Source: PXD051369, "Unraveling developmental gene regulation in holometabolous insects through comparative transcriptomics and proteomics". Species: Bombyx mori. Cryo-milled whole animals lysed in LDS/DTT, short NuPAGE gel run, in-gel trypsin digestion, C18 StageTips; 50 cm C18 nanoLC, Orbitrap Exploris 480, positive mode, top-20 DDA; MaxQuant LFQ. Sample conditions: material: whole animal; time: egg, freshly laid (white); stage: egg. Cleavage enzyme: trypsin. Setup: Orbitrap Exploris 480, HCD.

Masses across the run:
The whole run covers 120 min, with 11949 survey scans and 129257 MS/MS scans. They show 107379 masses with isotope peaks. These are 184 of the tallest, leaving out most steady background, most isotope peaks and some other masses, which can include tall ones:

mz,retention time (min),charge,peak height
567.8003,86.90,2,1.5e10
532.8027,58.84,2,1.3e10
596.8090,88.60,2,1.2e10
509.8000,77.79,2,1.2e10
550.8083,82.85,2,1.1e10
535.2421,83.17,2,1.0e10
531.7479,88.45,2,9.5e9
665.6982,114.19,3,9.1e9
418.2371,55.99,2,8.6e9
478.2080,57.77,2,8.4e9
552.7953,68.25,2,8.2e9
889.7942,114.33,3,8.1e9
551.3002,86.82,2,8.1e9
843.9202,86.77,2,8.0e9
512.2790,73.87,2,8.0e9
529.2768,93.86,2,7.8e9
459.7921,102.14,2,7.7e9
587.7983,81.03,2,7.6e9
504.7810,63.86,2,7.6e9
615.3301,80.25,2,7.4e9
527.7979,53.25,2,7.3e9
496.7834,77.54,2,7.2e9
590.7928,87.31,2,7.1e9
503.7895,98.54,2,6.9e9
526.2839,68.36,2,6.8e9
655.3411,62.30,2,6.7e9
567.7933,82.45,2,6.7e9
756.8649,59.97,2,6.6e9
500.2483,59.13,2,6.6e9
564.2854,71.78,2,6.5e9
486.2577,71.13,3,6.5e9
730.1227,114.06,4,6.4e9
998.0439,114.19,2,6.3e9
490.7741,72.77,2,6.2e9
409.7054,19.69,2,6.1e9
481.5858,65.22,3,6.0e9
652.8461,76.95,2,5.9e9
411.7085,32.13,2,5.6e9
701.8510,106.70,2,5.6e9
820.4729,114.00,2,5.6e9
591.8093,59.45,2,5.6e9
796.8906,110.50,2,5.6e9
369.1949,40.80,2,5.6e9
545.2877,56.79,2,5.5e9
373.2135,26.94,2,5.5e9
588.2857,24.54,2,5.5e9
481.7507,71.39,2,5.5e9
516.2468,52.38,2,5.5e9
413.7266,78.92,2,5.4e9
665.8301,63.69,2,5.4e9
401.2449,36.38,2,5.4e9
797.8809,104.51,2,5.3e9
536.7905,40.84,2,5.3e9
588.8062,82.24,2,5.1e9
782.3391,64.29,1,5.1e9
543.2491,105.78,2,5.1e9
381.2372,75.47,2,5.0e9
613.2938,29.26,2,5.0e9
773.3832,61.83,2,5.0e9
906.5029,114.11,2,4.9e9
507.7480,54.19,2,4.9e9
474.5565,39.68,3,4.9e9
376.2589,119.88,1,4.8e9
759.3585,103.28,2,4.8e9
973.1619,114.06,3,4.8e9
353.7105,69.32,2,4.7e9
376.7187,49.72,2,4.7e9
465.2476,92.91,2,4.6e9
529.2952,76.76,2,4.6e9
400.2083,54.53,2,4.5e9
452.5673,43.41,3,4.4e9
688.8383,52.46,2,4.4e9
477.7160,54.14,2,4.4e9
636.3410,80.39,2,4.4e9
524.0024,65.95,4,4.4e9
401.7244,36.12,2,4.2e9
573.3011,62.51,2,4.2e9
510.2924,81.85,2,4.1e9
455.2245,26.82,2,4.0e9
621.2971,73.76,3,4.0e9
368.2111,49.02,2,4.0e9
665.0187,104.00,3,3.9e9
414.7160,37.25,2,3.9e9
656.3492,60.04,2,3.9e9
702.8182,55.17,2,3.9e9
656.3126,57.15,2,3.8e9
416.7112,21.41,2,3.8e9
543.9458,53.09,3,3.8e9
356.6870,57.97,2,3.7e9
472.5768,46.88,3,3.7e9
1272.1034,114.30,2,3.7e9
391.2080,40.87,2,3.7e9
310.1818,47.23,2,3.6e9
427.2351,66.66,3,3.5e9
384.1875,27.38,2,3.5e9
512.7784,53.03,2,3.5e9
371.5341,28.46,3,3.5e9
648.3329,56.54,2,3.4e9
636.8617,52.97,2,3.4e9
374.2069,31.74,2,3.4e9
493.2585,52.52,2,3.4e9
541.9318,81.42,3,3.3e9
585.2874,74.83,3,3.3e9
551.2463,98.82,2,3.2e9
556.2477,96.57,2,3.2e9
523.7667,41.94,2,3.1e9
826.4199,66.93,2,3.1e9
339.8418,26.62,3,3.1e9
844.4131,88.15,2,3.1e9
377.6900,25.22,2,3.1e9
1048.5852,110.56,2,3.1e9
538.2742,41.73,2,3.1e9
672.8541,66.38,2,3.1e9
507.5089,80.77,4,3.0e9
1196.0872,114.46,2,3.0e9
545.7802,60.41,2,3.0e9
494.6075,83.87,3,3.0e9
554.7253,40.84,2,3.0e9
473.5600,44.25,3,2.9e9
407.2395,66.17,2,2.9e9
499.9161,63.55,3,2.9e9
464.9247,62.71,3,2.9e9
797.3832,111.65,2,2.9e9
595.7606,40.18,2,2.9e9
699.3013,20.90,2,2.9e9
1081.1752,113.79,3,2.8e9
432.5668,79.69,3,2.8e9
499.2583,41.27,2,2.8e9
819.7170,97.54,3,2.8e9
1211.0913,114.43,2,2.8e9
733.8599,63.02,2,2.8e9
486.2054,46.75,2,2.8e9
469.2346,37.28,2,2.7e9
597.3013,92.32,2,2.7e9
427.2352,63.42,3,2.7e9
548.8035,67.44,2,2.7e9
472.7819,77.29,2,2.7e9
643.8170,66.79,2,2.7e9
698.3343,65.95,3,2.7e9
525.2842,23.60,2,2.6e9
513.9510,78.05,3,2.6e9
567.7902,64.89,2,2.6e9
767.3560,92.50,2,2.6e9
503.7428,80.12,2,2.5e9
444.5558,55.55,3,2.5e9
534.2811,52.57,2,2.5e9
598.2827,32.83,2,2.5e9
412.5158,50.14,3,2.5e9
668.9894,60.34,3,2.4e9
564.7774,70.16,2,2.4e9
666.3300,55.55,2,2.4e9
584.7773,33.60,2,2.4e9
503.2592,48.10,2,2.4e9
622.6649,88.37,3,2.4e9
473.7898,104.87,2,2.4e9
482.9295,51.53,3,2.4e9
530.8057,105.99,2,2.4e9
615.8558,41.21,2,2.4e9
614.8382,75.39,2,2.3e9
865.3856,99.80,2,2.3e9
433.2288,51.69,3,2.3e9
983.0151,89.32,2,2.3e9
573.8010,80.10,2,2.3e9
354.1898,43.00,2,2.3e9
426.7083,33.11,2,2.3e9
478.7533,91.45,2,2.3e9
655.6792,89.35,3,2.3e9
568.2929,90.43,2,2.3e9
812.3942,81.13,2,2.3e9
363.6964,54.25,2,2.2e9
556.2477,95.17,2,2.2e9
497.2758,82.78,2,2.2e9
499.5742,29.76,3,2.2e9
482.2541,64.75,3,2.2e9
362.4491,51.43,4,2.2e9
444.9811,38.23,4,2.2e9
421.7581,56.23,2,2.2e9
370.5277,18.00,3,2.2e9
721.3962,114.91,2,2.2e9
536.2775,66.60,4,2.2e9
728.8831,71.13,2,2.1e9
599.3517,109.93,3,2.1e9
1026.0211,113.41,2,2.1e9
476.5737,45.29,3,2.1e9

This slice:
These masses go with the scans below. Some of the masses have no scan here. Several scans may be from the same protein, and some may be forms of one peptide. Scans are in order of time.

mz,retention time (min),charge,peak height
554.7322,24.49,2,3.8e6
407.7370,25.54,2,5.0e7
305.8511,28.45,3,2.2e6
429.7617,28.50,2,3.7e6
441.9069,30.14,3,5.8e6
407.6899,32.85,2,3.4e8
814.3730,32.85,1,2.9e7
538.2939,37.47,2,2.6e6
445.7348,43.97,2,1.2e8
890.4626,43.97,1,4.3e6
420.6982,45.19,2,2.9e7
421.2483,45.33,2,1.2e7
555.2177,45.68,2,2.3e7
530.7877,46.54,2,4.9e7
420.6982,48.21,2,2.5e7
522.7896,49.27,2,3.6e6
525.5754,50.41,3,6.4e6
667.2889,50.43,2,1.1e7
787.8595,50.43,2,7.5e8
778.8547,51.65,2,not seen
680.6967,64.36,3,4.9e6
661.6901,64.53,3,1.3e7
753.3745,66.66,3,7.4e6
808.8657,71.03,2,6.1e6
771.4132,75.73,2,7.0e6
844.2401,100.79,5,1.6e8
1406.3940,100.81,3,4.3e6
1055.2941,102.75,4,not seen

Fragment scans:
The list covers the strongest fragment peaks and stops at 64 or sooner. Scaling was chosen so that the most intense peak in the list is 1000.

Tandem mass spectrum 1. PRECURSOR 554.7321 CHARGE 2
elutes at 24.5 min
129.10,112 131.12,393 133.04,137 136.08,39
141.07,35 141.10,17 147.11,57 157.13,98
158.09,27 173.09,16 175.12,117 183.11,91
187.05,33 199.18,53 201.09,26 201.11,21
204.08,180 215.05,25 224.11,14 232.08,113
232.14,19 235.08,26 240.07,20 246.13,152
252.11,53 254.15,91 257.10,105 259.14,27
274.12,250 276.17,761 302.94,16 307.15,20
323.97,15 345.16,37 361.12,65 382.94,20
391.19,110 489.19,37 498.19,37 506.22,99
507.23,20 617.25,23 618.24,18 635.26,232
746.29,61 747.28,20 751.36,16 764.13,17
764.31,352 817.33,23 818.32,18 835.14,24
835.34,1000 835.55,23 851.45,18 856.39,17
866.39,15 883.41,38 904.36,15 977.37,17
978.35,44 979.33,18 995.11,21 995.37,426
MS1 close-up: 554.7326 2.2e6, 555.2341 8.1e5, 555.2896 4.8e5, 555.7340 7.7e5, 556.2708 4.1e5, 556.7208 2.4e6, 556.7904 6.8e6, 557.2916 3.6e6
Annotated peaks: 133.04 (imm. C(cam)), 158.09 (y1-NH3), 173.09 (int AE-CO), 175.12 (y1), 201.09 (int AE), 204.08 (int C(+57.02)A-CO), 232.08 (int C(+57.02)A), 246.13 (a2), 259.14 (y2-NH3), 274.12 (b2), 276.17 (y2), 345.16 (b3), 361.12 (int C(+57.02)AE), 391.19 (y3), 498.19 (y8 2+), 506.22 (y4), 617.25 (y5-H2O), 618.24 (y5-NH3), 635.26 (y5), 746.29 (y6-H2O), 747.28 (y6-NH3), 764.31 (y6), 817.33 (y7-H2O), 818.32 (y7-NH3), 835.34 (y7), 978.35 (y8-NH3), 995.37 (y8)
Possible peptides:
#1 IC(+57.02)AEEDDTR (confidence 99%)
From: Apolipophorin protein (I, G1UIS8)

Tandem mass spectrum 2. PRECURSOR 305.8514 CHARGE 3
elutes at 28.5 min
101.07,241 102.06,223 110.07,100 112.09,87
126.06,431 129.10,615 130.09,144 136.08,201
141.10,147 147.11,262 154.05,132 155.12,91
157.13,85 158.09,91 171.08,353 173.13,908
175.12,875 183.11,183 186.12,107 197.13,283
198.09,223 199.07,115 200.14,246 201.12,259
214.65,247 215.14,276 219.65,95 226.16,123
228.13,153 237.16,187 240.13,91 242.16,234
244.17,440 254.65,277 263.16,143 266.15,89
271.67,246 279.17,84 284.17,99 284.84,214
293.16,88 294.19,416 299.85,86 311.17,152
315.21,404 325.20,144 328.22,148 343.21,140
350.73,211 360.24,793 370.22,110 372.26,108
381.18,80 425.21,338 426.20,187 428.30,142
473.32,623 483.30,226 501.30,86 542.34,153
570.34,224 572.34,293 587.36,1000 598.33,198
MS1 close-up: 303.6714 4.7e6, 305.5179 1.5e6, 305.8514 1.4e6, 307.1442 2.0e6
Annotated peaks: 101.07 (a1), 112.09 (imm. R-NH3), 158.09 (y1-NH3), 175.12 (y1), 198.09 (b2-H2O), 199.07 (b2-NH3), 237.16 (y3 2+), 294.19 (y4 2+), 299.85 (precursor-H2O 3+), 311.17 (b3-H2O), 343.21 (y2-NH3), 350.73 (y5 2+), 360.24 (y2), 425.21 (b4-H2O), 426.20 (b4-NH3), 473.32 (y3), 570.34 (y4-NH3), 587.36 (y4)
Possible peptides:
#1 QSLNIK(+57.02)R (confidence 90%)
From: Apolipophorin protein (I, G1UIS8)

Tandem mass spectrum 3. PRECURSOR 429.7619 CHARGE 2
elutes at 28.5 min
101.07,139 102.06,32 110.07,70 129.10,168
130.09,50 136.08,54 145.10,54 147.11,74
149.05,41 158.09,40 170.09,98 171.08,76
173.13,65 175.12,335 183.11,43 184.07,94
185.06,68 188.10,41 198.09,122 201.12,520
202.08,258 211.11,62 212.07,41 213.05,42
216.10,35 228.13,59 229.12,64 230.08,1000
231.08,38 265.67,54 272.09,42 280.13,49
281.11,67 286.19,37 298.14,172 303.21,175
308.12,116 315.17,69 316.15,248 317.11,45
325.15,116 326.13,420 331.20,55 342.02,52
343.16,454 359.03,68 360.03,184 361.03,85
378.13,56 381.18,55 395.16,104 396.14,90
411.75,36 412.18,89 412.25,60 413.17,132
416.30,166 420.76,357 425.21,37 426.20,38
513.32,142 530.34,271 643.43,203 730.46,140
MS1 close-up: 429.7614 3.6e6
Against scan 2, the neutral mass is about 57.02 Da lighter. Recurring here: scan 2's y1. Shifted by that mass, divided by the ion's charge: that scan's y2 to 303.21, y3 to 416.30, y4 to 530.34, y4 2+ to 265.67.
Annotated peaks: 101.07 (a1), 158.09 (y1-NH3), 175.12 (y1), 188.10 (a2), 198.09 (b2-H2O), 216.10 (b2), 265.67 (y4 2+), 286.19 (y2-NH3), 303.21 (y2), 315.17 (int SLN), 416.30 (y3), 420.76 (precursor-H2O 2+), 425.21 (b4-H2O), 426.20 (b4-NH3), 513.32 (y4-NH3), 530.34 (y4), 643.43 (y5), 730.46 (y6)
Possible peptides:
#1 QSLNIKR (confidence 99%)
From: Apolipophorin protein (I, G1UIS8)

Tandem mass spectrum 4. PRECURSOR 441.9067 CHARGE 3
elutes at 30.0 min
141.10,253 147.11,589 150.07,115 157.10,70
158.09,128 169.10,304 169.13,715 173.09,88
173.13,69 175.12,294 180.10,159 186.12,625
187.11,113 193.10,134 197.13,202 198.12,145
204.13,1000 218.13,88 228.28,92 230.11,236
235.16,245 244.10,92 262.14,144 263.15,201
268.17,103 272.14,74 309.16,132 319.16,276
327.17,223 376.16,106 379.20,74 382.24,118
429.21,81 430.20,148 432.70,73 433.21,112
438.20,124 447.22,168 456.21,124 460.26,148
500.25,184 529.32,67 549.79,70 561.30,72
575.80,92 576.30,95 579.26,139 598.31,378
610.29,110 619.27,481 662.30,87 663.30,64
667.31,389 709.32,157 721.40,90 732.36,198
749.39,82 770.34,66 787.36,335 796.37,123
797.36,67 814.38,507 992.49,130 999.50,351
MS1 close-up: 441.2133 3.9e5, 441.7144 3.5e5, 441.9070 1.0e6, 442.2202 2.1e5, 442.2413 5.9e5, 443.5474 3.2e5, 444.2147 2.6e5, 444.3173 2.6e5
Annotated peaks: 147.11 (y1), 186.12 (y2-H2O), 187.11 (y2-NH3), 204.13 (y2), 319.16 (y3), 382.24 (int PVK(+57.02)), 429.21 (y4-H2O), 430.20 (y4-NH3), 447.22 (y4), 500.25 (y8 2+), 529.32 (int PVK(+57.02)F), 549.79 (y9 2+), 598.31 (y10 2+), 610.29 (y5), 667.31 (y6), 796.37 (y7-H2O), 814.38 (y7), 999.50 (y8)
Possible peptides:
#1 KPVK(+57.02)FGYQDGK (confidence 85%)
From: Apolipophorin protein (I, G1UIS8)

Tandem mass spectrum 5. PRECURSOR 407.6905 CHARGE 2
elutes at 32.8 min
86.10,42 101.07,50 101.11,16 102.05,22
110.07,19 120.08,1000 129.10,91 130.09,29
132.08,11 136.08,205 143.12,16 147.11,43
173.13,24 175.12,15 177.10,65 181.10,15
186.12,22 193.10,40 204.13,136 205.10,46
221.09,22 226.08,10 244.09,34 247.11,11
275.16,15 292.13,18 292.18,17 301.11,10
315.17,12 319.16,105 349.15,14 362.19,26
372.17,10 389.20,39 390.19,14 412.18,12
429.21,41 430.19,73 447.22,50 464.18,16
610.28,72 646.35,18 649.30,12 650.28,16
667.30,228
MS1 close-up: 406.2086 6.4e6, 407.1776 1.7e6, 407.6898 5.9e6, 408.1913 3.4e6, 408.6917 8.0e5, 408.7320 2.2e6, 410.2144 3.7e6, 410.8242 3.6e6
Compared with scan 4, the neutral mass is about 509.33 Da lighter. The peaks in common include that scan's y1, y2, y3, y4, y5 and y6.
Annotated peaks: 101.07 (imm. Q), 101.11 (imm. K), 120.08 (imm. F), 129.10 (y1-H2O), 130.09 (y1-NH3), 136.08 (imm. Y), 147.11 (y1), 177.10 (a2), 186.12 (y2-H2O), 193.10 (int GY-CO), 204.13 (y2), 205.10 (b2), 221.09 (int GY), 244.09 (int QD), 292.13 (int YQ), 301.11 (int QDG), 319.16 (y3), 349.15 (int GYQ), 429.21 (y4-H2O), 430.19 (y4-NH3), 447.22 (y4), 464.18 (int GYQD), 610.28 (y5), 649.30 (y6-H2O), 650.28 (y6-NH3), 667.30 (y6)
Possible peptides:
#1 FGYQDGK (confidence 99%)
From: Apolipophorin protein (I, G1UIS8)

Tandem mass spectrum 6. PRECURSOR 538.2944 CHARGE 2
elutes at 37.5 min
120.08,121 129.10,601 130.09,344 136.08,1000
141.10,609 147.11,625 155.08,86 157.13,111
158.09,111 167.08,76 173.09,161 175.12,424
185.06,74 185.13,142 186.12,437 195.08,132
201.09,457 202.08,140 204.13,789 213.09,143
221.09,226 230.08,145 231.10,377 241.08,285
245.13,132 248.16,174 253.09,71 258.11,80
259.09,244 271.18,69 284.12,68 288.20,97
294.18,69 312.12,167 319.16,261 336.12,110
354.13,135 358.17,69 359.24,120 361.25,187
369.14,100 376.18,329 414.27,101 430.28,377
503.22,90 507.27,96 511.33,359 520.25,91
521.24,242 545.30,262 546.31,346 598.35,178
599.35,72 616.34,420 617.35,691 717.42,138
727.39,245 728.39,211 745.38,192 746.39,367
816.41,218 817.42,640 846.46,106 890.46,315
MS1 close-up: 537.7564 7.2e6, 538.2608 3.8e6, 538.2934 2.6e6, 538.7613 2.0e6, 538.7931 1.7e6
Annotated peaks: 129.10 (y1-H2O), 130.09 (y1-NH3), 136.08 (imm. Y), 147.11 (y1), 414.27 (y4), 511.33 (y5), 598.35 (y6), 727.39 (y7), 890.46 (y8)
Possible peptides:
#1 K(+57.02)YESPPGIK (confidence 85%)
#2 (+57.02)-KYESPPGIK (confidence 5%)
From: Apolipophorin protein (I, G1UIS8)

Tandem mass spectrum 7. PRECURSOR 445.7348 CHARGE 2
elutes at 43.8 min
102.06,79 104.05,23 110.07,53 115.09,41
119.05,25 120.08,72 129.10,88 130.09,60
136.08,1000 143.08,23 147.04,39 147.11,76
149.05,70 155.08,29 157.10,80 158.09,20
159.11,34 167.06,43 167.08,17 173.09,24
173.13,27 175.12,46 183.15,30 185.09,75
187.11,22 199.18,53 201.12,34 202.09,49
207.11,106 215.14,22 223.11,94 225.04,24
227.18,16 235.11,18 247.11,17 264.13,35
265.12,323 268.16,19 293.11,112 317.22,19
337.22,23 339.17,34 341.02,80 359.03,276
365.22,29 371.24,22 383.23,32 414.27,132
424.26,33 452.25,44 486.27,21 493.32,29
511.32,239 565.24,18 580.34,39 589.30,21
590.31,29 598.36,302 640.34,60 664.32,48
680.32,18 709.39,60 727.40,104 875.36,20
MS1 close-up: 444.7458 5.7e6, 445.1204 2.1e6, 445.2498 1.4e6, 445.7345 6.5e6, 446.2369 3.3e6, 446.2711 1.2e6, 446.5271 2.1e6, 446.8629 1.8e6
Against scan 6, this peptide measures about 185.12 Da lighter. Recurring here: scan 6's y1, y4, y5, y6 and y7.
Annotated peaks: 102.06 (imm. E), 129.10 (y1-H2O), 130.09 (y1-NH3), 136.08 (imm. Y), 147.11 (y1), 155.08 (int PG), 157.10 (int SP-CO), 167.08 (int SP-H2O), 185.09 (int SP), 265.12 (a2), 268.16 (int PGI), 293.11 (b2), 317.22 (y3), 339.17 (int SPPG), 365.22 (int PPGI), 414.27 (y4), 511.32 (y5), 580.34 (y6-H2O), 598.36 (y6), 709.39 (y7-H2O), 727.40 (y7)
Possible peptides:
#1 YESPPGIK (confidence 99%)
From: Apolipophorin protein (I, G1UIS8)

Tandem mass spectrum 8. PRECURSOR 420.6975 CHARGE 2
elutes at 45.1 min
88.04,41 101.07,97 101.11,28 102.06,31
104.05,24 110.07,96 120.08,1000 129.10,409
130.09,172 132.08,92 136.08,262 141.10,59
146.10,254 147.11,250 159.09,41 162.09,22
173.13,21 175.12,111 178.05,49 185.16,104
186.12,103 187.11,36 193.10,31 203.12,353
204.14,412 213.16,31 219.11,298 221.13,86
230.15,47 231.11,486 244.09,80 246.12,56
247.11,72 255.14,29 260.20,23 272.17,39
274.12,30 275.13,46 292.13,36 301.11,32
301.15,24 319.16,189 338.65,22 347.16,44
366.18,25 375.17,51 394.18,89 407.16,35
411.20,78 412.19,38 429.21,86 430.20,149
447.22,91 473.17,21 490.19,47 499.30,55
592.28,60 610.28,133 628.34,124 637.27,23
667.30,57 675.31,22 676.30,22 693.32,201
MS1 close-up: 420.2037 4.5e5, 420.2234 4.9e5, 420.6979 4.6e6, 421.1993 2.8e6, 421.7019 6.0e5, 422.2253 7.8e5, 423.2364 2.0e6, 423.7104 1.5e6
Against scan 5, this peptide measures about 26.01 Da heavier. Recurring here: that scan's y1, y2, y3, y4, y5 and y6. Shifted by that mass: scan 5's b2 to 231.11.
Annotated peaks: 88.04 (imm. D), 101.07 (imm. Q), 101.11 (imm. K), 120.08 (imm. F), 129.10 (y1-H2O), 130.09 (y1-NH3), 136.08 (imm. Y), 146.10 (a1), 147.11 (y1), 186.12 (y2-H2O), 187.11 (y2-NH3), 203.12 (a2), 204.14 (y2), 231.11 (b2), 244.09 (int QD), 292.13 (int YQ), 301.11 (int QDG), 301.15 (y3-H2O), 319.16 (y3), 366.18 (a3), 394.18 (b3), 407.16 (int YQD), 412.19 (precursor-NH3 2+), 429.21 (y4-H2O), 430.20 (y4-NH3), 447.22 (y4), 592.28 (y5-H2O), 610.28 (y5), 637.27 (b5), 667.30 (y6)
Possible peptides:
#1 (+26.02)-FGYQDGK (confidence 55%)
From: Apolipophorin protein (I, G1UIS8), if the peptide is right

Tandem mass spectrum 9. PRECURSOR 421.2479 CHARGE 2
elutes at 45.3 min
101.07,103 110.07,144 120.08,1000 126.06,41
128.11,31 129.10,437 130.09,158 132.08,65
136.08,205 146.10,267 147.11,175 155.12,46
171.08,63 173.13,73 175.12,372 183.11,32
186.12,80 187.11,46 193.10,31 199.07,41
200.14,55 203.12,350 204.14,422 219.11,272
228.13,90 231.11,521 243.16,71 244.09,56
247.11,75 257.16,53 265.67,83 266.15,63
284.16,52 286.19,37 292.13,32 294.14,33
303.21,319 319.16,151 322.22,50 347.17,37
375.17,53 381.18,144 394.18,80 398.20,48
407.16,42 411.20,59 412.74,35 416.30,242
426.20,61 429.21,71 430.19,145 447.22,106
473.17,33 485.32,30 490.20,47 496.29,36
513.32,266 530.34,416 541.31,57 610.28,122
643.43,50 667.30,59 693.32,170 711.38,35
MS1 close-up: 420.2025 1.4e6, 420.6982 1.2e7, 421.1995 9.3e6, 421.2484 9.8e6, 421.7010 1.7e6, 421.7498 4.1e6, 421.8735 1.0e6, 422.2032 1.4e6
Compared with scan 3, this peptide measures about 17.03 Da lighter. Recurring here: that scan's y1, y2, y3, y4, y4 2+ and y5. Shifted by that mass: scan 3's b2 to 199.07.
Annotated peaks: 101.07 (imm. Q), 171.08 (a2), 175.12 (y1), 199.07 (b2), 257.16 (y4-NH3 2+), 265.67 (y4 2+), 284.16 (a3), 286.19 (y2-NH3), 294.14 (b3-H2O), 303.21 (y2), 322.22 (y5 2+), 398.20 (a4), 412.74 (precursor-NH3 2+), 416.30 (y3), 426.20 (b4), 513.32 (y4-NH3), 530.34 (y4), 643.43 (y5)
Possible peptides:
#1 (-17.03)-QSLNIKR (confidence 99%)
From: Apolipophorin protein (I, G1UIS8)

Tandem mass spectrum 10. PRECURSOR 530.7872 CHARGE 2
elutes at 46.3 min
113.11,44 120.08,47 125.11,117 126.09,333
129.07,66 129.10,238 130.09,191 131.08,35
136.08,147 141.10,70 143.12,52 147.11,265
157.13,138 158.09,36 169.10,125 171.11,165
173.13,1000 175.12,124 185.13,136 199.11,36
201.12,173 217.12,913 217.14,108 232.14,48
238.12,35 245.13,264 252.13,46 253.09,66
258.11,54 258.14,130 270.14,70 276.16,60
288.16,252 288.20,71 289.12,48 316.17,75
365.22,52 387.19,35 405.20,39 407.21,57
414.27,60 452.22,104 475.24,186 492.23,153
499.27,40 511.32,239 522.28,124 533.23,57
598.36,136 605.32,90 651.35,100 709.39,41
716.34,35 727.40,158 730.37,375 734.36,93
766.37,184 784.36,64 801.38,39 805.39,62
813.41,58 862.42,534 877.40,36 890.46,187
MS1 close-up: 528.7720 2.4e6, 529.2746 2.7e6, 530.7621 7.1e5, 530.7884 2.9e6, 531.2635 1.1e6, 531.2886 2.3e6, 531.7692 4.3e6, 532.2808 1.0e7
Against scan 6, this peptide measures about 15.01 Da lighter. The peaks in common include scan 6's y1, y4, y5, y6, y7 and y8.
Annotated peaks: 129.10 (y1-H2O), 130.09 (y1-NH3), 136.08 (imm. Y), 143.12 (a1), 147.11 (y1), 171.11 (b1), 252.13 (int PPG), 316.17 (b2-H2O), 365.22 (int PPGI), 414.27 (y4), 511.32 (y5), 522.28 (precursor-NH3 2+), 533.23 (b4-NH3), 598.36 (y6), 709.39 (y7-H2O), 727.40 (y7), 784.36 (b7-NH3), 801.38 (b7), 890.46 (y8)
Possible peptides:
#1 (+42.01)-KYESPPGIK (confidence 80%)
#2 K(+42.01)YESPPGIK (confidence 10%)
From: Apolipophorin protein (I, G1UIS8)

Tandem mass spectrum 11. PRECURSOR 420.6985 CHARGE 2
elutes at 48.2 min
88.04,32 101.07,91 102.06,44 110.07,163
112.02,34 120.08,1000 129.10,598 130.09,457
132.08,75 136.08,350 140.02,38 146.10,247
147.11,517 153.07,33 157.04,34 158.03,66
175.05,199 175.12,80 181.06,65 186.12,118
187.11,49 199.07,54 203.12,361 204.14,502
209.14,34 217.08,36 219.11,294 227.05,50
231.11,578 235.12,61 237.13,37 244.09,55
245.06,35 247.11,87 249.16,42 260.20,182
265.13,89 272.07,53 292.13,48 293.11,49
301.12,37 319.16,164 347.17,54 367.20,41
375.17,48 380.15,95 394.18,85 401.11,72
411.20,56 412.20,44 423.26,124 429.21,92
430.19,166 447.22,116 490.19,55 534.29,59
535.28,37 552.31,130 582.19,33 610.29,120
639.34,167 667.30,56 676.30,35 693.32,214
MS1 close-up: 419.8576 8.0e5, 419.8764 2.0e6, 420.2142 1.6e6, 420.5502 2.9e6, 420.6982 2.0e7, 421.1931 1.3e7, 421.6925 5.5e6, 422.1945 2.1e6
Against scan 5, this peptide measures about 26.02 Da heavier. Recurring here: scan 5's y1, y2, y3, y4, y5 and y6. Moved by the same mass: scan 5's b2 to 231.11.
Annotated peaks: 88.04 (imm. D), 101.07 (imm. Q), 120.08 (imm. F), 129.10 (y1-H2O), 130.09 (y1-NH3), 136.08 (imm. Y), 146.10 (a1), 147.11 (y1), 186.12 (y2-H2O), 187.11 (y2-NH3), 203.12 (a2), 204.14 (y2), 231.11 (b2), 244.09 (int QD), 292.13 (int YQ), 301.12 (int QDG), 319.16 (y3), 394.18 (b3), 429.21 (y4-H2O), 430.19 (y4-NH3), 447.22 (y4), 610.29 (y5), 667.30 (y6)
Possible peptides:
#1 (+26.02)-FGYQDGK (confidence 85%)
From: Apolipophorin protein (I, G1UIS8)

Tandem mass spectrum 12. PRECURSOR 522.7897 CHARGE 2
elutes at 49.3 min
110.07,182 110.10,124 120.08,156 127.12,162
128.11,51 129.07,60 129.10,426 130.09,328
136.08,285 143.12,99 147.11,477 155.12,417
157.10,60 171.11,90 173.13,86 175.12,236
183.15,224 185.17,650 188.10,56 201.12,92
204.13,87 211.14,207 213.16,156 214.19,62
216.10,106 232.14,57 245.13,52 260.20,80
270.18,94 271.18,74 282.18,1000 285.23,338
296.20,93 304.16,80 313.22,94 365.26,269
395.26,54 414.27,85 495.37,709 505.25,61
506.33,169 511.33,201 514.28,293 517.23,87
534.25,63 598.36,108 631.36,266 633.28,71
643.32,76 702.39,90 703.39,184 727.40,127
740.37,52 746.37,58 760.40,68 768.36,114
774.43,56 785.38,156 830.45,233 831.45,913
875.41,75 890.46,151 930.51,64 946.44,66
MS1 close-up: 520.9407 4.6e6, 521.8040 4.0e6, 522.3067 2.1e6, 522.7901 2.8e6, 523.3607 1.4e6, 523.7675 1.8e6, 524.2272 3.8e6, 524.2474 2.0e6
Relative to scan 6, this peptide measures about 31.01 Da lighter. The peaks in common include scan 6's y1, y4, y5, y6, y7 and y8.
Annotated peaks: 127.12 (a1), 129.10 (y1-H2O), 130.09 (y1-NH3), 136.08 (imm. Y), 147.11 (y1), 155.12 (b1), 260.20 (y2), 414.27 (y4), 511.33 (y5), 514.28 (precursor-NH3 2+), 517.23 (b4-NH3), 598.36 (y6), 727.40 (y7), 768.36 (b7-NH3), 785.38 (b7), 890.46 (y8)
Possible peptides:
#1 (+26.02)-KYESPPGIK (confidence 90%)
From: Apolipophorin protein (I, G1UIS8)

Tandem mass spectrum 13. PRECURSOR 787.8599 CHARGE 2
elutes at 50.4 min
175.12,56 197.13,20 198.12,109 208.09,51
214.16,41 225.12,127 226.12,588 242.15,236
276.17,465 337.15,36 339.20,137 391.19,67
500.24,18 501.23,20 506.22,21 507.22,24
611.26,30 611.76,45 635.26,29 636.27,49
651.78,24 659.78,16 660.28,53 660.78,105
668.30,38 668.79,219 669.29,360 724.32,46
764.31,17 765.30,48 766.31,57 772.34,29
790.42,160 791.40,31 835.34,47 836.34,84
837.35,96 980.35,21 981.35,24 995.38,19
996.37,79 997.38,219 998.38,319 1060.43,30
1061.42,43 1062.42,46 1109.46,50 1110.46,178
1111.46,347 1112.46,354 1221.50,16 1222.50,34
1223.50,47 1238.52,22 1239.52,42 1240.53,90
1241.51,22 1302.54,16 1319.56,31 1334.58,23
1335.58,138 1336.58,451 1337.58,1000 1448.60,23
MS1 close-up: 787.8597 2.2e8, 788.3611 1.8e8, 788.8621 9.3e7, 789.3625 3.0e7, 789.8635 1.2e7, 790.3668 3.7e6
Compared with scan 1, the neutral mass is about 466.26 Da heavier. The peaks in common include scan 1's y1, y2, y3, y4, y5, y6, y7 and y8.
Annotated peaks: 175.12 (y1), 214.16 (a2), 225.12 (b2-NH3), 242.15 (b2), 276.17 (y2), 339.20 (b3), 391.19 (y3), 506.22 (y4), 635.26 (y5), 764.31 (y6), 835.34 (y7), 995.38 (y8)
Possible peptides:
#1 IQPQIC(+57.02)AEEDDTR (confidence 99%)
From: Apolipophorin protein (I, G1UIS8)

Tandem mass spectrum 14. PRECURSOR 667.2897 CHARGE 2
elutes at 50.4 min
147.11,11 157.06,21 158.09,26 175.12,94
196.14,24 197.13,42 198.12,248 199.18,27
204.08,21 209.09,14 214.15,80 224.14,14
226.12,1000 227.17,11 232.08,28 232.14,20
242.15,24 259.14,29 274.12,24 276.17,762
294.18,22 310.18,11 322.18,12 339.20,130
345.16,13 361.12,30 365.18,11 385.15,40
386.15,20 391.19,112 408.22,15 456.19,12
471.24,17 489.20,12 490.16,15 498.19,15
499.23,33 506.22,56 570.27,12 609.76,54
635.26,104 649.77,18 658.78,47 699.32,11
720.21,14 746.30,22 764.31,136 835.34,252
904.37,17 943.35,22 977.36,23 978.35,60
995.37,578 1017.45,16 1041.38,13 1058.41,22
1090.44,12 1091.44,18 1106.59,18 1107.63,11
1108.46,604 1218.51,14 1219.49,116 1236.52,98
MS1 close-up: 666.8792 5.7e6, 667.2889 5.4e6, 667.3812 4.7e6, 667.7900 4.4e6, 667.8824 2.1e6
Against scan 1, this peptide measures about 225.12 Da heavier. Shared peaks include that scan's y2, y3, y4, y5, y6, y7, y8 and y8 2+. Shifted by that mass: scan 1's b2 to 499.23 (b4 here), b3 to 570.27 (b5 here).
Annotated peaks: 158.09 (y1-NH3), 175.12 (y1), 198.12 (a2), 204.08 (int C(+57.02)A-CO), 209.09 (b2-NH3), 214.15 (int QI-CO), 226.12 (b2), 232.08 (int C(+57.02)A), 242.15 (int QI), 259.14 (y2-NH3), 274.12 (int IC(+57.02)), 276.17 (y2), 322.18 (b3-NH3), 339.20 (b3), 345.16 (int IC(+57.02)A), 361.12 (int C(+57.02)AE), 391.19 (y3), 489.20 (y4-NH3), 490.16 (int C(+57.02)AEE), 498.19 (y8 2+), 499.23 (b4), 506.22 (y4), 570.27 (b5), 609.76 (y10-H2O 2+), 635.26 (y5), 658.78 (precursor-NH3 2+), 699.32 (b6), 746.30 (y6-H2O), 764.31 (y6), 835.34 (y7), 977.36 (y8-H2O), 978.35 (y8-NH3), 995.37 (y8), 1041.38 (b9-NH3), 1058.41 (b9), 1090.44 (y9-H2O), 1091.44 (y9-NH3), 1108.46 (y9), 1218.51 (y10-H2O), 1219.49 (y10-NH3), 1236.52 (y10)
Possible peptides:
#1 PQIC(+57.02)AEEDDTR (confidence 99%)
From: Apolipophorin protein (I, G1UIS8)

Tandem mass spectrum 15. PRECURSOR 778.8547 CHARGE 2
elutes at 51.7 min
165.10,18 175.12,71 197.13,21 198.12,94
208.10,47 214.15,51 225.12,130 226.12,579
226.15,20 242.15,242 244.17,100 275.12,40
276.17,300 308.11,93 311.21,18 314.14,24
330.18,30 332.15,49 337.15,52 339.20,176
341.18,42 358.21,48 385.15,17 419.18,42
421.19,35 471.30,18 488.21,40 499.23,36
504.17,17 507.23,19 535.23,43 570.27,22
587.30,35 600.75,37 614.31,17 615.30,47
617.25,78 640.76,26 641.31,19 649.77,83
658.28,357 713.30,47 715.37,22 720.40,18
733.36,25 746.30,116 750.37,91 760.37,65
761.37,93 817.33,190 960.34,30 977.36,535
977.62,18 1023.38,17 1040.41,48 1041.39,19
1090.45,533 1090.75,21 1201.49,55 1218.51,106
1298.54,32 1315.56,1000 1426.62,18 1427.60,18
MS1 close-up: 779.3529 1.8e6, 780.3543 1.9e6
Annotated peaks: 175.12 (y1), 198.12 (int QP-CO), 214.15 (a2), 225.12 (b2-NH3), 226.12 (int QP), 242.15 (b2), 276.17 (y2), 311.21 (a3), 339.20 (b3), 488.21 (y4), 499.23 (int PQIC(+57.02)), 570.27 (int PQIC(+57.02)A), 600.75 (y10-H2O 2+), 617.25 (y5), 649.77 (y11-NH3 2+), 658.28 (y11 2+), 713.30 (y12-H2O 2+), 746.30 (y6), 817.33 (y7), 960.34 (y8-NH3), 977.36 (y8), 1090.45 (y9), 1201.49 (y10-NH3), 1218.51 (y10), 1298.54 (y11-NH3), 1315.56 (y11)
Possible peptides:
#1 IQPQIC(+57.02)AEED(-18.01)DTR (confidence 45%)
#2 IQPQIC(+57.02)AEEDD(-18.01)TR (confidence 45%)
From: Apolipophorin protein (I, G1UIS8)

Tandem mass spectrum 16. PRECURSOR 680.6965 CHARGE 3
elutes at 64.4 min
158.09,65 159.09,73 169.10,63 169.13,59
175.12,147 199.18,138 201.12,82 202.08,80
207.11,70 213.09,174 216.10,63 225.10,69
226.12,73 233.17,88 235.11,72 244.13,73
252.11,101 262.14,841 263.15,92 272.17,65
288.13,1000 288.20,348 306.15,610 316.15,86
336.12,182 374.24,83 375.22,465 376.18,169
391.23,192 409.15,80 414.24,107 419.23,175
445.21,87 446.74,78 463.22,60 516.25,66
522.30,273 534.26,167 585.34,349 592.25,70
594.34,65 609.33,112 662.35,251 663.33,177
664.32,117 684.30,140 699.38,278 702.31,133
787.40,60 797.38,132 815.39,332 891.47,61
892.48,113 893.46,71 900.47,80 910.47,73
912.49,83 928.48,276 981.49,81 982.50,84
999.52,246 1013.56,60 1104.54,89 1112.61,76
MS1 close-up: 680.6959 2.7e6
Annotated peaks: 316.15 (int SDI), 374.24 (y4), 414.24 (int ISNV), 445.21 (int GK(+57.02)SD), 585.34 (y6), 662.35 (b12-H2O 2+), 684.30 (b6-H2O), 699.38 (y7), 702.31 (b6), 787.40 (a7), 797.38 (b7-H2O), 815.39 (b7), 910.47 (b8-H2O), 912.49 (y9), 928.48 (b8), 982.50 (y10-NH3), 999.52 (y10), 1112.61 (y11)
Possible peptides:
#1 EQGK(+57.02)SDIIISNVNPNAGVK (confidence 25%)
#2 (+57.02)-EQGKSDIIISNVNPNAGVK (confidence 10%)
From: Apolipophorin protein (I, G1UIS8), if the peptide is right

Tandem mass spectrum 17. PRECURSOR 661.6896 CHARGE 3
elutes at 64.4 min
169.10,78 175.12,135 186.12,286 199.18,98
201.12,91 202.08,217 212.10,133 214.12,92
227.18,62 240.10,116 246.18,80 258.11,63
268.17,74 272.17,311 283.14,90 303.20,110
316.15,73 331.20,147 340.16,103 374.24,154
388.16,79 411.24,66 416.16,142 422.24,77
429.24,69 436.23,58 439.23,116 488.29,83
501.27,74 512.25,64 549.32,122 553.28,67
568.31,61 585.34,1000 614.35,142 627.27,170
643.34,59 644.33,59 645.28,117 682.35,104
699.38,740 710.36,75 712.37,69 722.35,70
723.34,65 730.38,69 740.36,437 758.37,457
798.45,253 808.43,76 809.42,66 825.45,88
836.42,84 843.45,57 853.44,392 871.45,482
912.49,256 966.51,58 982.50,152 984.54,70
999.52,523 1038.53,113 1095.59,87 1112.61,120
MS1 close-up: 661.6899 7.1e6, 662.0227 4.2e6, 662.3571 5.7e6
Annotated peaks: 186.12 (int GK), 199.18 (int II-CO), 201.12 (int IS), 202.08 (int SN), 212.10 (int NP), 214.12 (int NV), 227.18 (int II), 240.10 (b2-H2O), 246.18 (y2), 258.11 (b2), 283.14 (int PNA), 303.20 (y3), 316.15 (int SDI), 340.16 (int PNAG), 374.24 (y4), 436.23 (b8 2+), 439.23 (int PNAGV), 488.29 (y5), 512.25 (b5-H2O), 568.31 (y6-NH3), 585.34 (y6), 627.27 (b6-H2O), 645.28 (b6), 682.35 (y7-NH3), 699.38 (y7), 730.38 (a7), 740.36 (b7-H2O), 758.37 (b7), 798.45 (y8), 843.45 (a8), 853.44 (b8-H2O), 871.45 (b8), 912.49 (y9), 982.50 (y10-NH3), 984.54 (b9), 999.52 (y10), 1095.59 (y11-NH3), 1112.61 (y11)
Possible peptides:
#1 EQGKSDIIISNVNPNAGVK (confidence 99%)
From: Apolipophorin protein (I, G1UIS8)

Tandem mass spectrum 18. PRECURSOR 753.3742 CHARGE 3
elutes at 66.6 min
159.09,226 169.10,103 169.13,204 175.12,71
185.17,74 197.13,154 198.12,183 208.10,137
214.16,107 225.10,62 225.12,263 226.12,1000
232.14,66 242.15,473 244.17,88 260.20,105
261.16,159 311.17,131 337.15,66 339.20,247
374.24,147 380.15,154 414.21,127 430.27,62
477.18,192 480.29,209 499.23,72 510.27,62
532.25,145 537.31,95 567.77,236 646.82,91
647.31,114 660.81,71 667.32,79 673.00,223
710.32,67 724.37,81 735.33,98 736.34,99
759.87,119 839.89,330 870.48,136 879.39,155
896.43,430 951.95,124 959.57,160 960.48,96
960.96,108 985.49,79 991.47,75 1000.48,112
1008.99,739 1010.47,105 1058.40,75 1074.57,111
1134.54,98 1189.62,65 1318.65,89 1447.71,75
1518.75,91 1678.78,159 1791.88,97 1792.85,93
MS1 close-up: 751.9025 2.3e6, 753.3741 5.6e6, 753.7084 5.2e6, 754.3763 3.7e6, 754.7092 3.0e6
Compared with scan 13, the neutral mass is about 683.40 Da heavier. Recurring here: scan 13's b2 and b3. Moved by the same mass: that scan's y2 to 959.57 (y8 here), y4 to 1189.62 (y10 here), y5 to 1318.65 (y11 here), y6 to 1447.71 (y12 here), y7 to 1518.75 (y13 here).
Annotated peaks: 198.12 (int QP-CO), 214.16 (a2), 225.12 (b2-NH3), 226.12 (int QP), 242.15 (b2), 244.17 (y4 2+), 260.20 (y2), 339.20 (b3), 374.24 (y3), 480.29 (y8 2+), 499.23 (int PQIC(+57.02)), 673.00 (y17 3+), 759.87 (y13 2+), 839.89 (y14 2+), 896.43 (y15 2+), 951.95 (y16-NH3 2+), 959.57 (y8), 1000.48 (y17-NH3 2+), 1008.99 (y17 2+), 1189.62 (y10), 1318.65 (y11), 1447.71 (y12), 1518.75 (y13), 1678.78 (y14)
Possible peptides:
#1 IQPQIC(+57.02)AEEDDTRQSLNIK (confidence 99%)
From: Apolipophorin protein (I, G1UIS8)

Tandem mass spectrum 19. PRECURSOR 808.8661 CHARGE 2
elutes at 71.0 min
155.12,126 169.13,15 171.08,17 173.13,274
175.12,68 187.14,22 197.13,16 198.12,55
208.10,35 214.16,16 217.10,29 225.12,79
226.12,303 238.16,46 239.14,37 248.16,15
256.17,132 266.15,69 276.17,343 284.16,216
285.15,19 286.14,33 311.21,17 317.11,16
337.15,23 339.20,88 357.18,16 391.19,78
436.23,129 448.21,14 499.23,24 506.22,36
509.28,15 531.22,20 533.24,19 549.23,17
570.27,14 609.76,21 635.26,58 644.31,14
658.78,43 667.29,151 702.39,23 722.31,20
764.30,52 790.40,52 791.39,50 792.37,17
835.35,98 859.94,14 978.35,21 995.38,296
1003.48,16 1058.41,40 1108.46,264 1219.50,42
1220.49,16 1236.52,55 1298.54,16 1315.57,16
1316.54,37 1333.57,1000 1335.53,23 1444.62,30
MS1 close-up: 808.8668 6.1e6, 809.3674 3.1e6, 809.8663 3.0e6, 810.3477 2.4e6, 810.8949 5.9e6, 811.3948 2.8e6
Relative to scan 13, this peptide measures about 42.01 Da heavier. Recurring here: that scan's y1, y2, y3, y4, y5, y6, y7 and y8. Moved by the same mass: that scan's b2 to 284.16.
Annotated peaks: 175.12 (y1), 198.12 (int QP-CO), 226.12 (int QP), 256.17 (a2), 266.15 (b2-H2O), 276.17 (y2), 284.16 (b2), 339.20 (int PQI), 391.19 (y3), 499.23 (int PQIC(+57.02)), 506.22 (y4), 509.28 (b4), 570.27 (int PQIC(+57.02)A), 609.76 (y10-H2O 2+), 635.26 (y5), 658.78 (y11-NH3 2+), 667.29 (y11 2+), 722.31 (y12-H2O 2+), 764.30 (y6), 835.35 (y7), 978.35 (y8-NH3), 995.38 (y8), 1108.46 (y9), 1219.50 (y10-NH3), 1236.52 (y10), 1315.57 (y11-H2O), 1316.54 (y11-NH3), 1333.57 (y11)
Possible peptides:
#1 (+42.01)-IQPQIC(+57.02)AEEDDTR (confidence 80%)
From: Apolipophorin protein (I, G1UIS8), if the peptide is right

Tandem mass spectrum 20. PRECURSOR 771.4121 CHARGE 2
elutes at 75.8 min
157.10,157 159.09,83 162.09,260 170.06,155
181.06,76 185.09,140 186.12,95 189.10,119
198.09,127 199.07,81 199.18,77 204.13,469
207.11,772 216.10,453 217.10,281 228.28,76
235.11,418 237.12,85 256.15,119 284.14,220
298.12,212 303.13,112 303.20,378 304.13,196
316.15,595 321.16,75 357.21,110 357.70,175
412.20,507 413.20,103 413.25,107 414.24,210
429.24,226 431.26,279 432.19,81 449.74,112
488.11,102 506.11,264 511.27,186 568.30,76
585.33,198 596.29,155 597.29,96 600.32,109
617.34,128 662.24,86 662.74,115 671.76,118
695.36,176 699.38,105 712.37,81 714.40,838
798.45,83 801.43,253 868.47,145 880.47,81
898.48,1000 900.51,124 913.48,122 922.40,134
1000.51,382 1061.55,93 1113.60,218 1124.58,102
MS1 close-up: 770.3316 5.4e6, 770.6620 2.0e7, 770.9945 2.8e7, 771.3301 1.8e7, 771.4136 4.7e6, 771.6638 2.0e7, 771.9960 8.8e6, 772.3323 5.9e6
Relative to scan 17, this peptide measures about 441.24 Da lighter. Shared peaks include scan 17's y3, y6, y7 and y8.
Annotated peaks: 303.20 (y3), 316.15 (b3), 357.21 (y4-NH3), 429.24 (b4), 585.33 (y6), 699.38 (y7), 798.45 (y8), 913.48 (y9), 1000.51 (y10), 1113.60 (y11)
Possible peptides:
#1 SDIIISN(+0.98)VNPNAGVK (confidence 95%)
From: Apolipophorin protein (I, G1UIS8)

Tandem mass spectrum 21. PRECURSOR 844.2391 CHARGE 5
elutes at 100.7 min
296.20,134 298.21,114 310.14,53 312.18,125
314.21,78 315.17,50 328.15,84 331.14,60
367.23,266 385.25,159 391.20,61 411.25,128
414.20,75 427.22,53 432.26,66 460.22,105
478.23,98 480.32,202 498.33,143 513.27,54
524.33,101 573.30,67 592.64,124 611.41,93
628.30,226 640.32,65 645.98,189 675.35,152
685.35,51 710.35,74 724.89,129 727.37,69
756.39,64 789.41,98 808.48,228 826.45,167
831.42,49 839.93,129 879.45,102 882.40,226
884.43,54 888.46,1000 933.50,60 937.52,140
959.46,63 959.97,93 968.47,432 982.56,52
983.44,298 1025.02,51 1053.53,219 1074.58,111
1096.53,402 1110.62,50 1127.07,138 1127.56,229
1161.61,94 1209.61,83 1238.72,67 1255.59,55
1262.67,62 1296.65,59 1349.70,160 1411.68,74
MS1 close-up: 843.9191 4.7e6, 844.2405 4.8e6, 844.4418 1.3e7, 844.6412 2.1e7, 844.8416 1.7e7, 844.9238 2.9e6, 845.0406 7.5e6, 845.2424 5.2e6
Annotated peaks: 296.20 (int IIS-H2O), 298.21 (b3), 310.14 (int PTE-H2O), 312.18 (y2), 314.21 (int IIS), 328.15 (int PTE), 331.14 (int GIC(+57.02)), 367.23 (b4-H2O), 385.25 (b4), 411.25 (y3), 414.20 (int PSTQ), 427.22 (int PTEV), 480.32 (b5-H2O), 498.33 (b5), 513.27 (int PSTQV), 524.33 (y4), 592.64 (y17 3+), 611.41 (b6), 628.30 (int PSTQVD), 645.98 (y18 3+), 675.35 (y13 2+), 724.89 (y14 2+), 789.41 (y15 2+), 808.48 (y8), 826.45 (b15 2+), 831.42 (y16-NH3 2+), 839.93 (y16 2+), 879.45 (y17-H2O 2+), 888.46 (y17 2+), 933.50 (b17 2+), 937.52 (y9), 959.46 (y18-H2O 2+), 959.97 (y18-NH3 2+), 968.47 (y18 2+), 982.56 (b9), 1025.02 (y19 2+), 1053.53 (y20 2+), 1074.58 (y10), 1110.62 (b10), 1127.07 (y21 2+), 1161.61 (y11), 1238.72 (b11), 1262.67 (y12), 1349.70 (y13)
Possible peptides:
#1 AIISLLQNEQKPSTQVDVFGIC(+57.02)PTEVSTSHEGGAVIVHR (confidence 99%)
From: Apolipophorin protein (I, G1UIS8)
Probable co-eluting peptide: LYNSILTGDYDSAVR (2+, m/z 843.92): 391.20 (b3), 710.35 (y6), 882.40 (y8), 1096.53 (y10), 1209.61 (y11), 1255.59 (b11), 1296.65 (y12)

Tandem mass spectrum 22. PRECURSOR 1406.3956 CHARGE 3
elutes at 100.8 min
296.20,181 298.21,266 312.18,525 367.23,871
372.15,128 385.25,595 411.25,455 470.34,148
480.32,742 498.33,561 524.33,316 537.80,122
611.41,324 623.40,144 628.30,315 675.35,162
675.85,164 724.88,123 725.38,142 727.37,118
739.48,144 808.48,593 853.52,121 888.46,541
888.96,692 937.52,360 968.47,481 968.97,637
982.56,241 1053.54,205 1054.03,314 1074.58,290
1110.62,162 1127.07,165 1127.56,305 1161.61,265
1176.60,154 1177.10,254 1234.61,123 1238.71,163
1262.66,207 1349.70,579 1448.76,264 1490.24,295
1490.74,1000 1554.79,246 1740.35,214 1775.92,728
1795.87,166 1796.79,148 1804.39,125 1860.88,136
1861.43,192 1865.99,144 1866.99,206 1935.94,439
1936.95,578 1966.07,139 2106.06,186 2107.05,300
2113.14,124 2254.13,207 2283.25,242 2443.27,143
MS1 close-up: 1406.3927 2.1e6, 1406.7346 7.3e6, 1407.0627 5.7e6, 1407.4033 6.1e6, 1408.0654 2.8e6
The same neutral mass as scan 21, in a different charge state and at about the same time. The peaks in common include scan 21's y12, y13, y13 2+, y14 2+, y17 2+, y18 2+, y20 2+ and y21 2+.
Annotated peaks: 298.21 (b3), 312.18 (y2), 367.23 (b4-H2O), 372.15 (int QNE), 385.25 (b4), 411.25 (y3), 470.34 (a5), 480.32 (b5-H2O), 498.33 (b5), 524.33 (y4), 537.80 (y10 2+), 611.41 (b6), 623.40 (y5), 628.30 (int PSTQVD), 675.35 (y13 2+), 675.85 (y13 2+ iso1), 724.88 (y14 2+), 725.38 (y14 2+ iso1), 739.48 (b7), 808.48 (y8), 853.52 (b8), 888.46 (y17 2+), 888.96 (y17 2+ iso1), 937.52 (y9), 968.47 (y18 2+), 968.97 (y18 2+ iso1), 982.56 (b9), 1053.54 (y20 2+), 1054.03 (y20 2+ iso1), 1074.58 (y10), 1110.62 (b10), 1127.07 (y21 2+), 1161.61 (y11), 1176.60 (y22 2+), 1177.10 (y22 2+ iso1), 1238.71 (b11), 1262.66 (y12), 1349.70 (y13), 1448.76 (y14), 1490.24 (y28 2+), 1490.74 (y28 2+ iso1), 1775.92 (y17), 1865.99 (b17), 1866.99 (b17 iso1), 1935.94 (y18), 1936.95 (y18 iso1), 2106.06 (y20), 2107.05 (y20 iso1)
Possible peptides:
#1 AIISLLQNEQKPSTQVDVFGIC(+57.02)PTEVSTSHEGGAVIVHR (confidence 99%)
From: Apolipophorin protein (I, G1UIS8)

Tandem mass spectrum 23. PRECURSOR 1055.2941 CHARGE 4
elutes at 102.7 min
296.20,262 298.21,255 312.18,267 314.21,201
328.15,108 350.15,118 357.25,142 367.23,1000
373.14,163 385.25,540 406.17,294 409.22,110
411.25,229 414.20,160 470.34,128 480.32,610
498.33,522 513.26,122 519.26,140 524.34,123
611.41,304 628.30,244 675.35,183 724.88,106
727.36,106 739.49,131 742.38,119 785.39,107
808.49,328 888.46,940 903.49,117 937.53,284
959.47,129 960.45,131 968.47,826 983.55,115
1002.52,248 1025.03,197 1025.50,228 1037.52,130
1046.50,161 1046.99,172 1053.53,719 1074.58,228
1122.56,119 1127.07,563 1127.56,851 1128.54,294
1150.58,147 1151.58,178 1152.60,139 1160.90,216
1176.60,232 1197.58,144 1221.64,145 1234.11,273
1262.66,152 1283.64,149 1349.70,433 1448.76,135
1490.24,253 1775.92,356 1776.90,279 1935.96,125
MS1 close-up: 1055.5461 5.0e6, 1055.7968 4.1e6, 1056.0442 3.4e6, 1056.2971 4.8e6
Relative to scan 22, this peptide measures about 0.98 Da heavier. Recurring here: that scan's y17, y17 2+, y18, y18 2+, y20 2+, y21 2+, y22 2+ and y28 2+. Shifted by that mass: that scan's b9 to 983.55.
Annotated peaks: 296.20 (int IIS-H2O), 298.21 (b3), 312.18 (y2), 314.21 (int IIS), 328.15 (int PTE), 357.25 (a4), 367.23 (b4-H2O), 373.14 (int QN(+0.98)E), 385.25 (b4), 411.25 (y3), 414.20 (int PSTQ), 470.34 (a5), 480.32 (b5-H2O), 498.33 (b5), 524.34 (y4), 611.41 (b6), 628.30 (int PSTQVD), 675.35 (y13 2+), 724.88 (y14 2+), 808.49 (y8), 888.46 (y17 2+), 937.53 (y9), 959.47 (y18-H2O 2+), 968.47 (y18 2+), 983.55 (b9), 1025.03 (y19 2+), 1053.53 (y20 2+), 1074.58 (y10), 1127.07 (y21 2+), 1127.56 (y21 2+ iso1), 1176.60 (y22 2+), 1234.11 (y23 2+), 1262.66 (y12), 1283.64 (y24 2+), 1349.70 (y13), 1448.76 (y14), 1490.24 (y28 2+), 1775.92 (y17), 1935.96 (y18)
Possible peptides:
#1 AIISLLQN(+0.98)EQKPSTQVDVFGIC(+57.02)PTEVSTSHEGGAVIVHR (confidence 70%)
#2 AIISLLQ(+0.98)NEQKPSTQVDVFGIC(+57.02)PTEVSTSHEGGAVIVHR (confidence 10%)
#3 AIISLLQNEQKPSTQVDVFGIC(+57.02)PTEVSTSHEGGAVIVHR with an M+1 precursor (confidence 10%)
From: Apolipophorin protein (I, G1UIS8)

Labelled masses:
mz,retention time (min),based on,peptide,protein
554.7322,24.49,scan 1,IC(+57.02)AEEDDTR,I
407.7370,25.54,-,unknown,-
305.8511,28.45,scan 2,QSLNIK(+57.02)R,I
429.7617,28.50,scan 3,QSLNIKR,I
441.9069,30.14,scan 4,KPVK(+57.02)FGYQDGK,I
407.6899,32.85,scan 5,FGYQDGK,I
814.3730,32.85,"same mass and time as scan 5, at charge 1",FGYQDGK,I
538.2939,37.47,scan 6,K(+57.02)YESPPGIK (site uncertain),I
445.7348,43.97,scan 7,YESPPGIK,I
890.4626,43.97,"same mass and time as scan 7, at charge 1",YESPPGIK,I
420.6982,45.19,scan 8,(+26.02)-FGYQDGK (uncertain),"I, if the peptide is right"
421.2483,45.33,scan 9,(-17.03)-QSLNIKR,I
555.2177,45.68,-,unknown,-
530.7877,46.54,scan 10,(+42.01)-KYESPPGIK (site uncertain),I
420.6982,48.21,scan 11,(+26.02)-FGYQDGK,I
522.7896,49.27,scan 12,(+26.02)-KYESPPGIK,I
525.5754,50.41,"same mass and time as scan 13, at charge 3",IQPQIC(+57.02)AEEDDTR,I
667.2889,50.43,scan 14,PQIC(+57.02)AEEDDTR,I
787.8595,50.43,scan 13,IQPQIC(+57.02)AEEDDTR,I
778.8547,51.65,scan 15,IQPQIC(+57.02)AEED(-18.01)DTR (site uncertain),I
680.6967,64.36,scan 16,EQGK(+57.02)SDIIISNVNPNAGVK (only a guess),"I, if the peptide is right"
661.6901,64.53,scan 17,EQGKSDIIISNVNPNAGVK,I
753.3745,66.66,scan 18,IQPQIC(+57.02)AEEDDTRQSLNIK,I
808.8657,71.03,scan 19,(+42.01)-IQPQIC(+57.02)AEEDDTR (uncertain),"I, if the peptide is right"
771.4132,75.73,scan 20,SDIIISN(+0.98)VNPNAGVK,I
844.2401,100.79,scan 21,AIISLLQNEQKPSTQVDVFGIC(+57.02)PTEVSTSHEGGAVIVHR,I
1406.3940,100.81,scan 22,AIISLLQNEQKPSTQVDVFGIC(+57.02)PTEVSTSHEGGAVIVHR,I
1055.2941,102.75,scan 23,AIISLLQN(+0.98)EQKPSTQVDVFGIC(+57.02)PTEVSTSHEGGAVIVHR (modification uncertain),I

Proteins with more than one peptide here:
- Scans 1, 2, 3, 4, 5, 6, 7, 9, 10, 11, 12, 13, 14, 15, 17, 18, 20, 21, 22 and 23: 12 peptides of Apolipophorin protein (I, G1UIS8). These scans cover residues 99-177 and 188-206 of its 3317 residues. Scans 8, 16 and 19 may belong here too.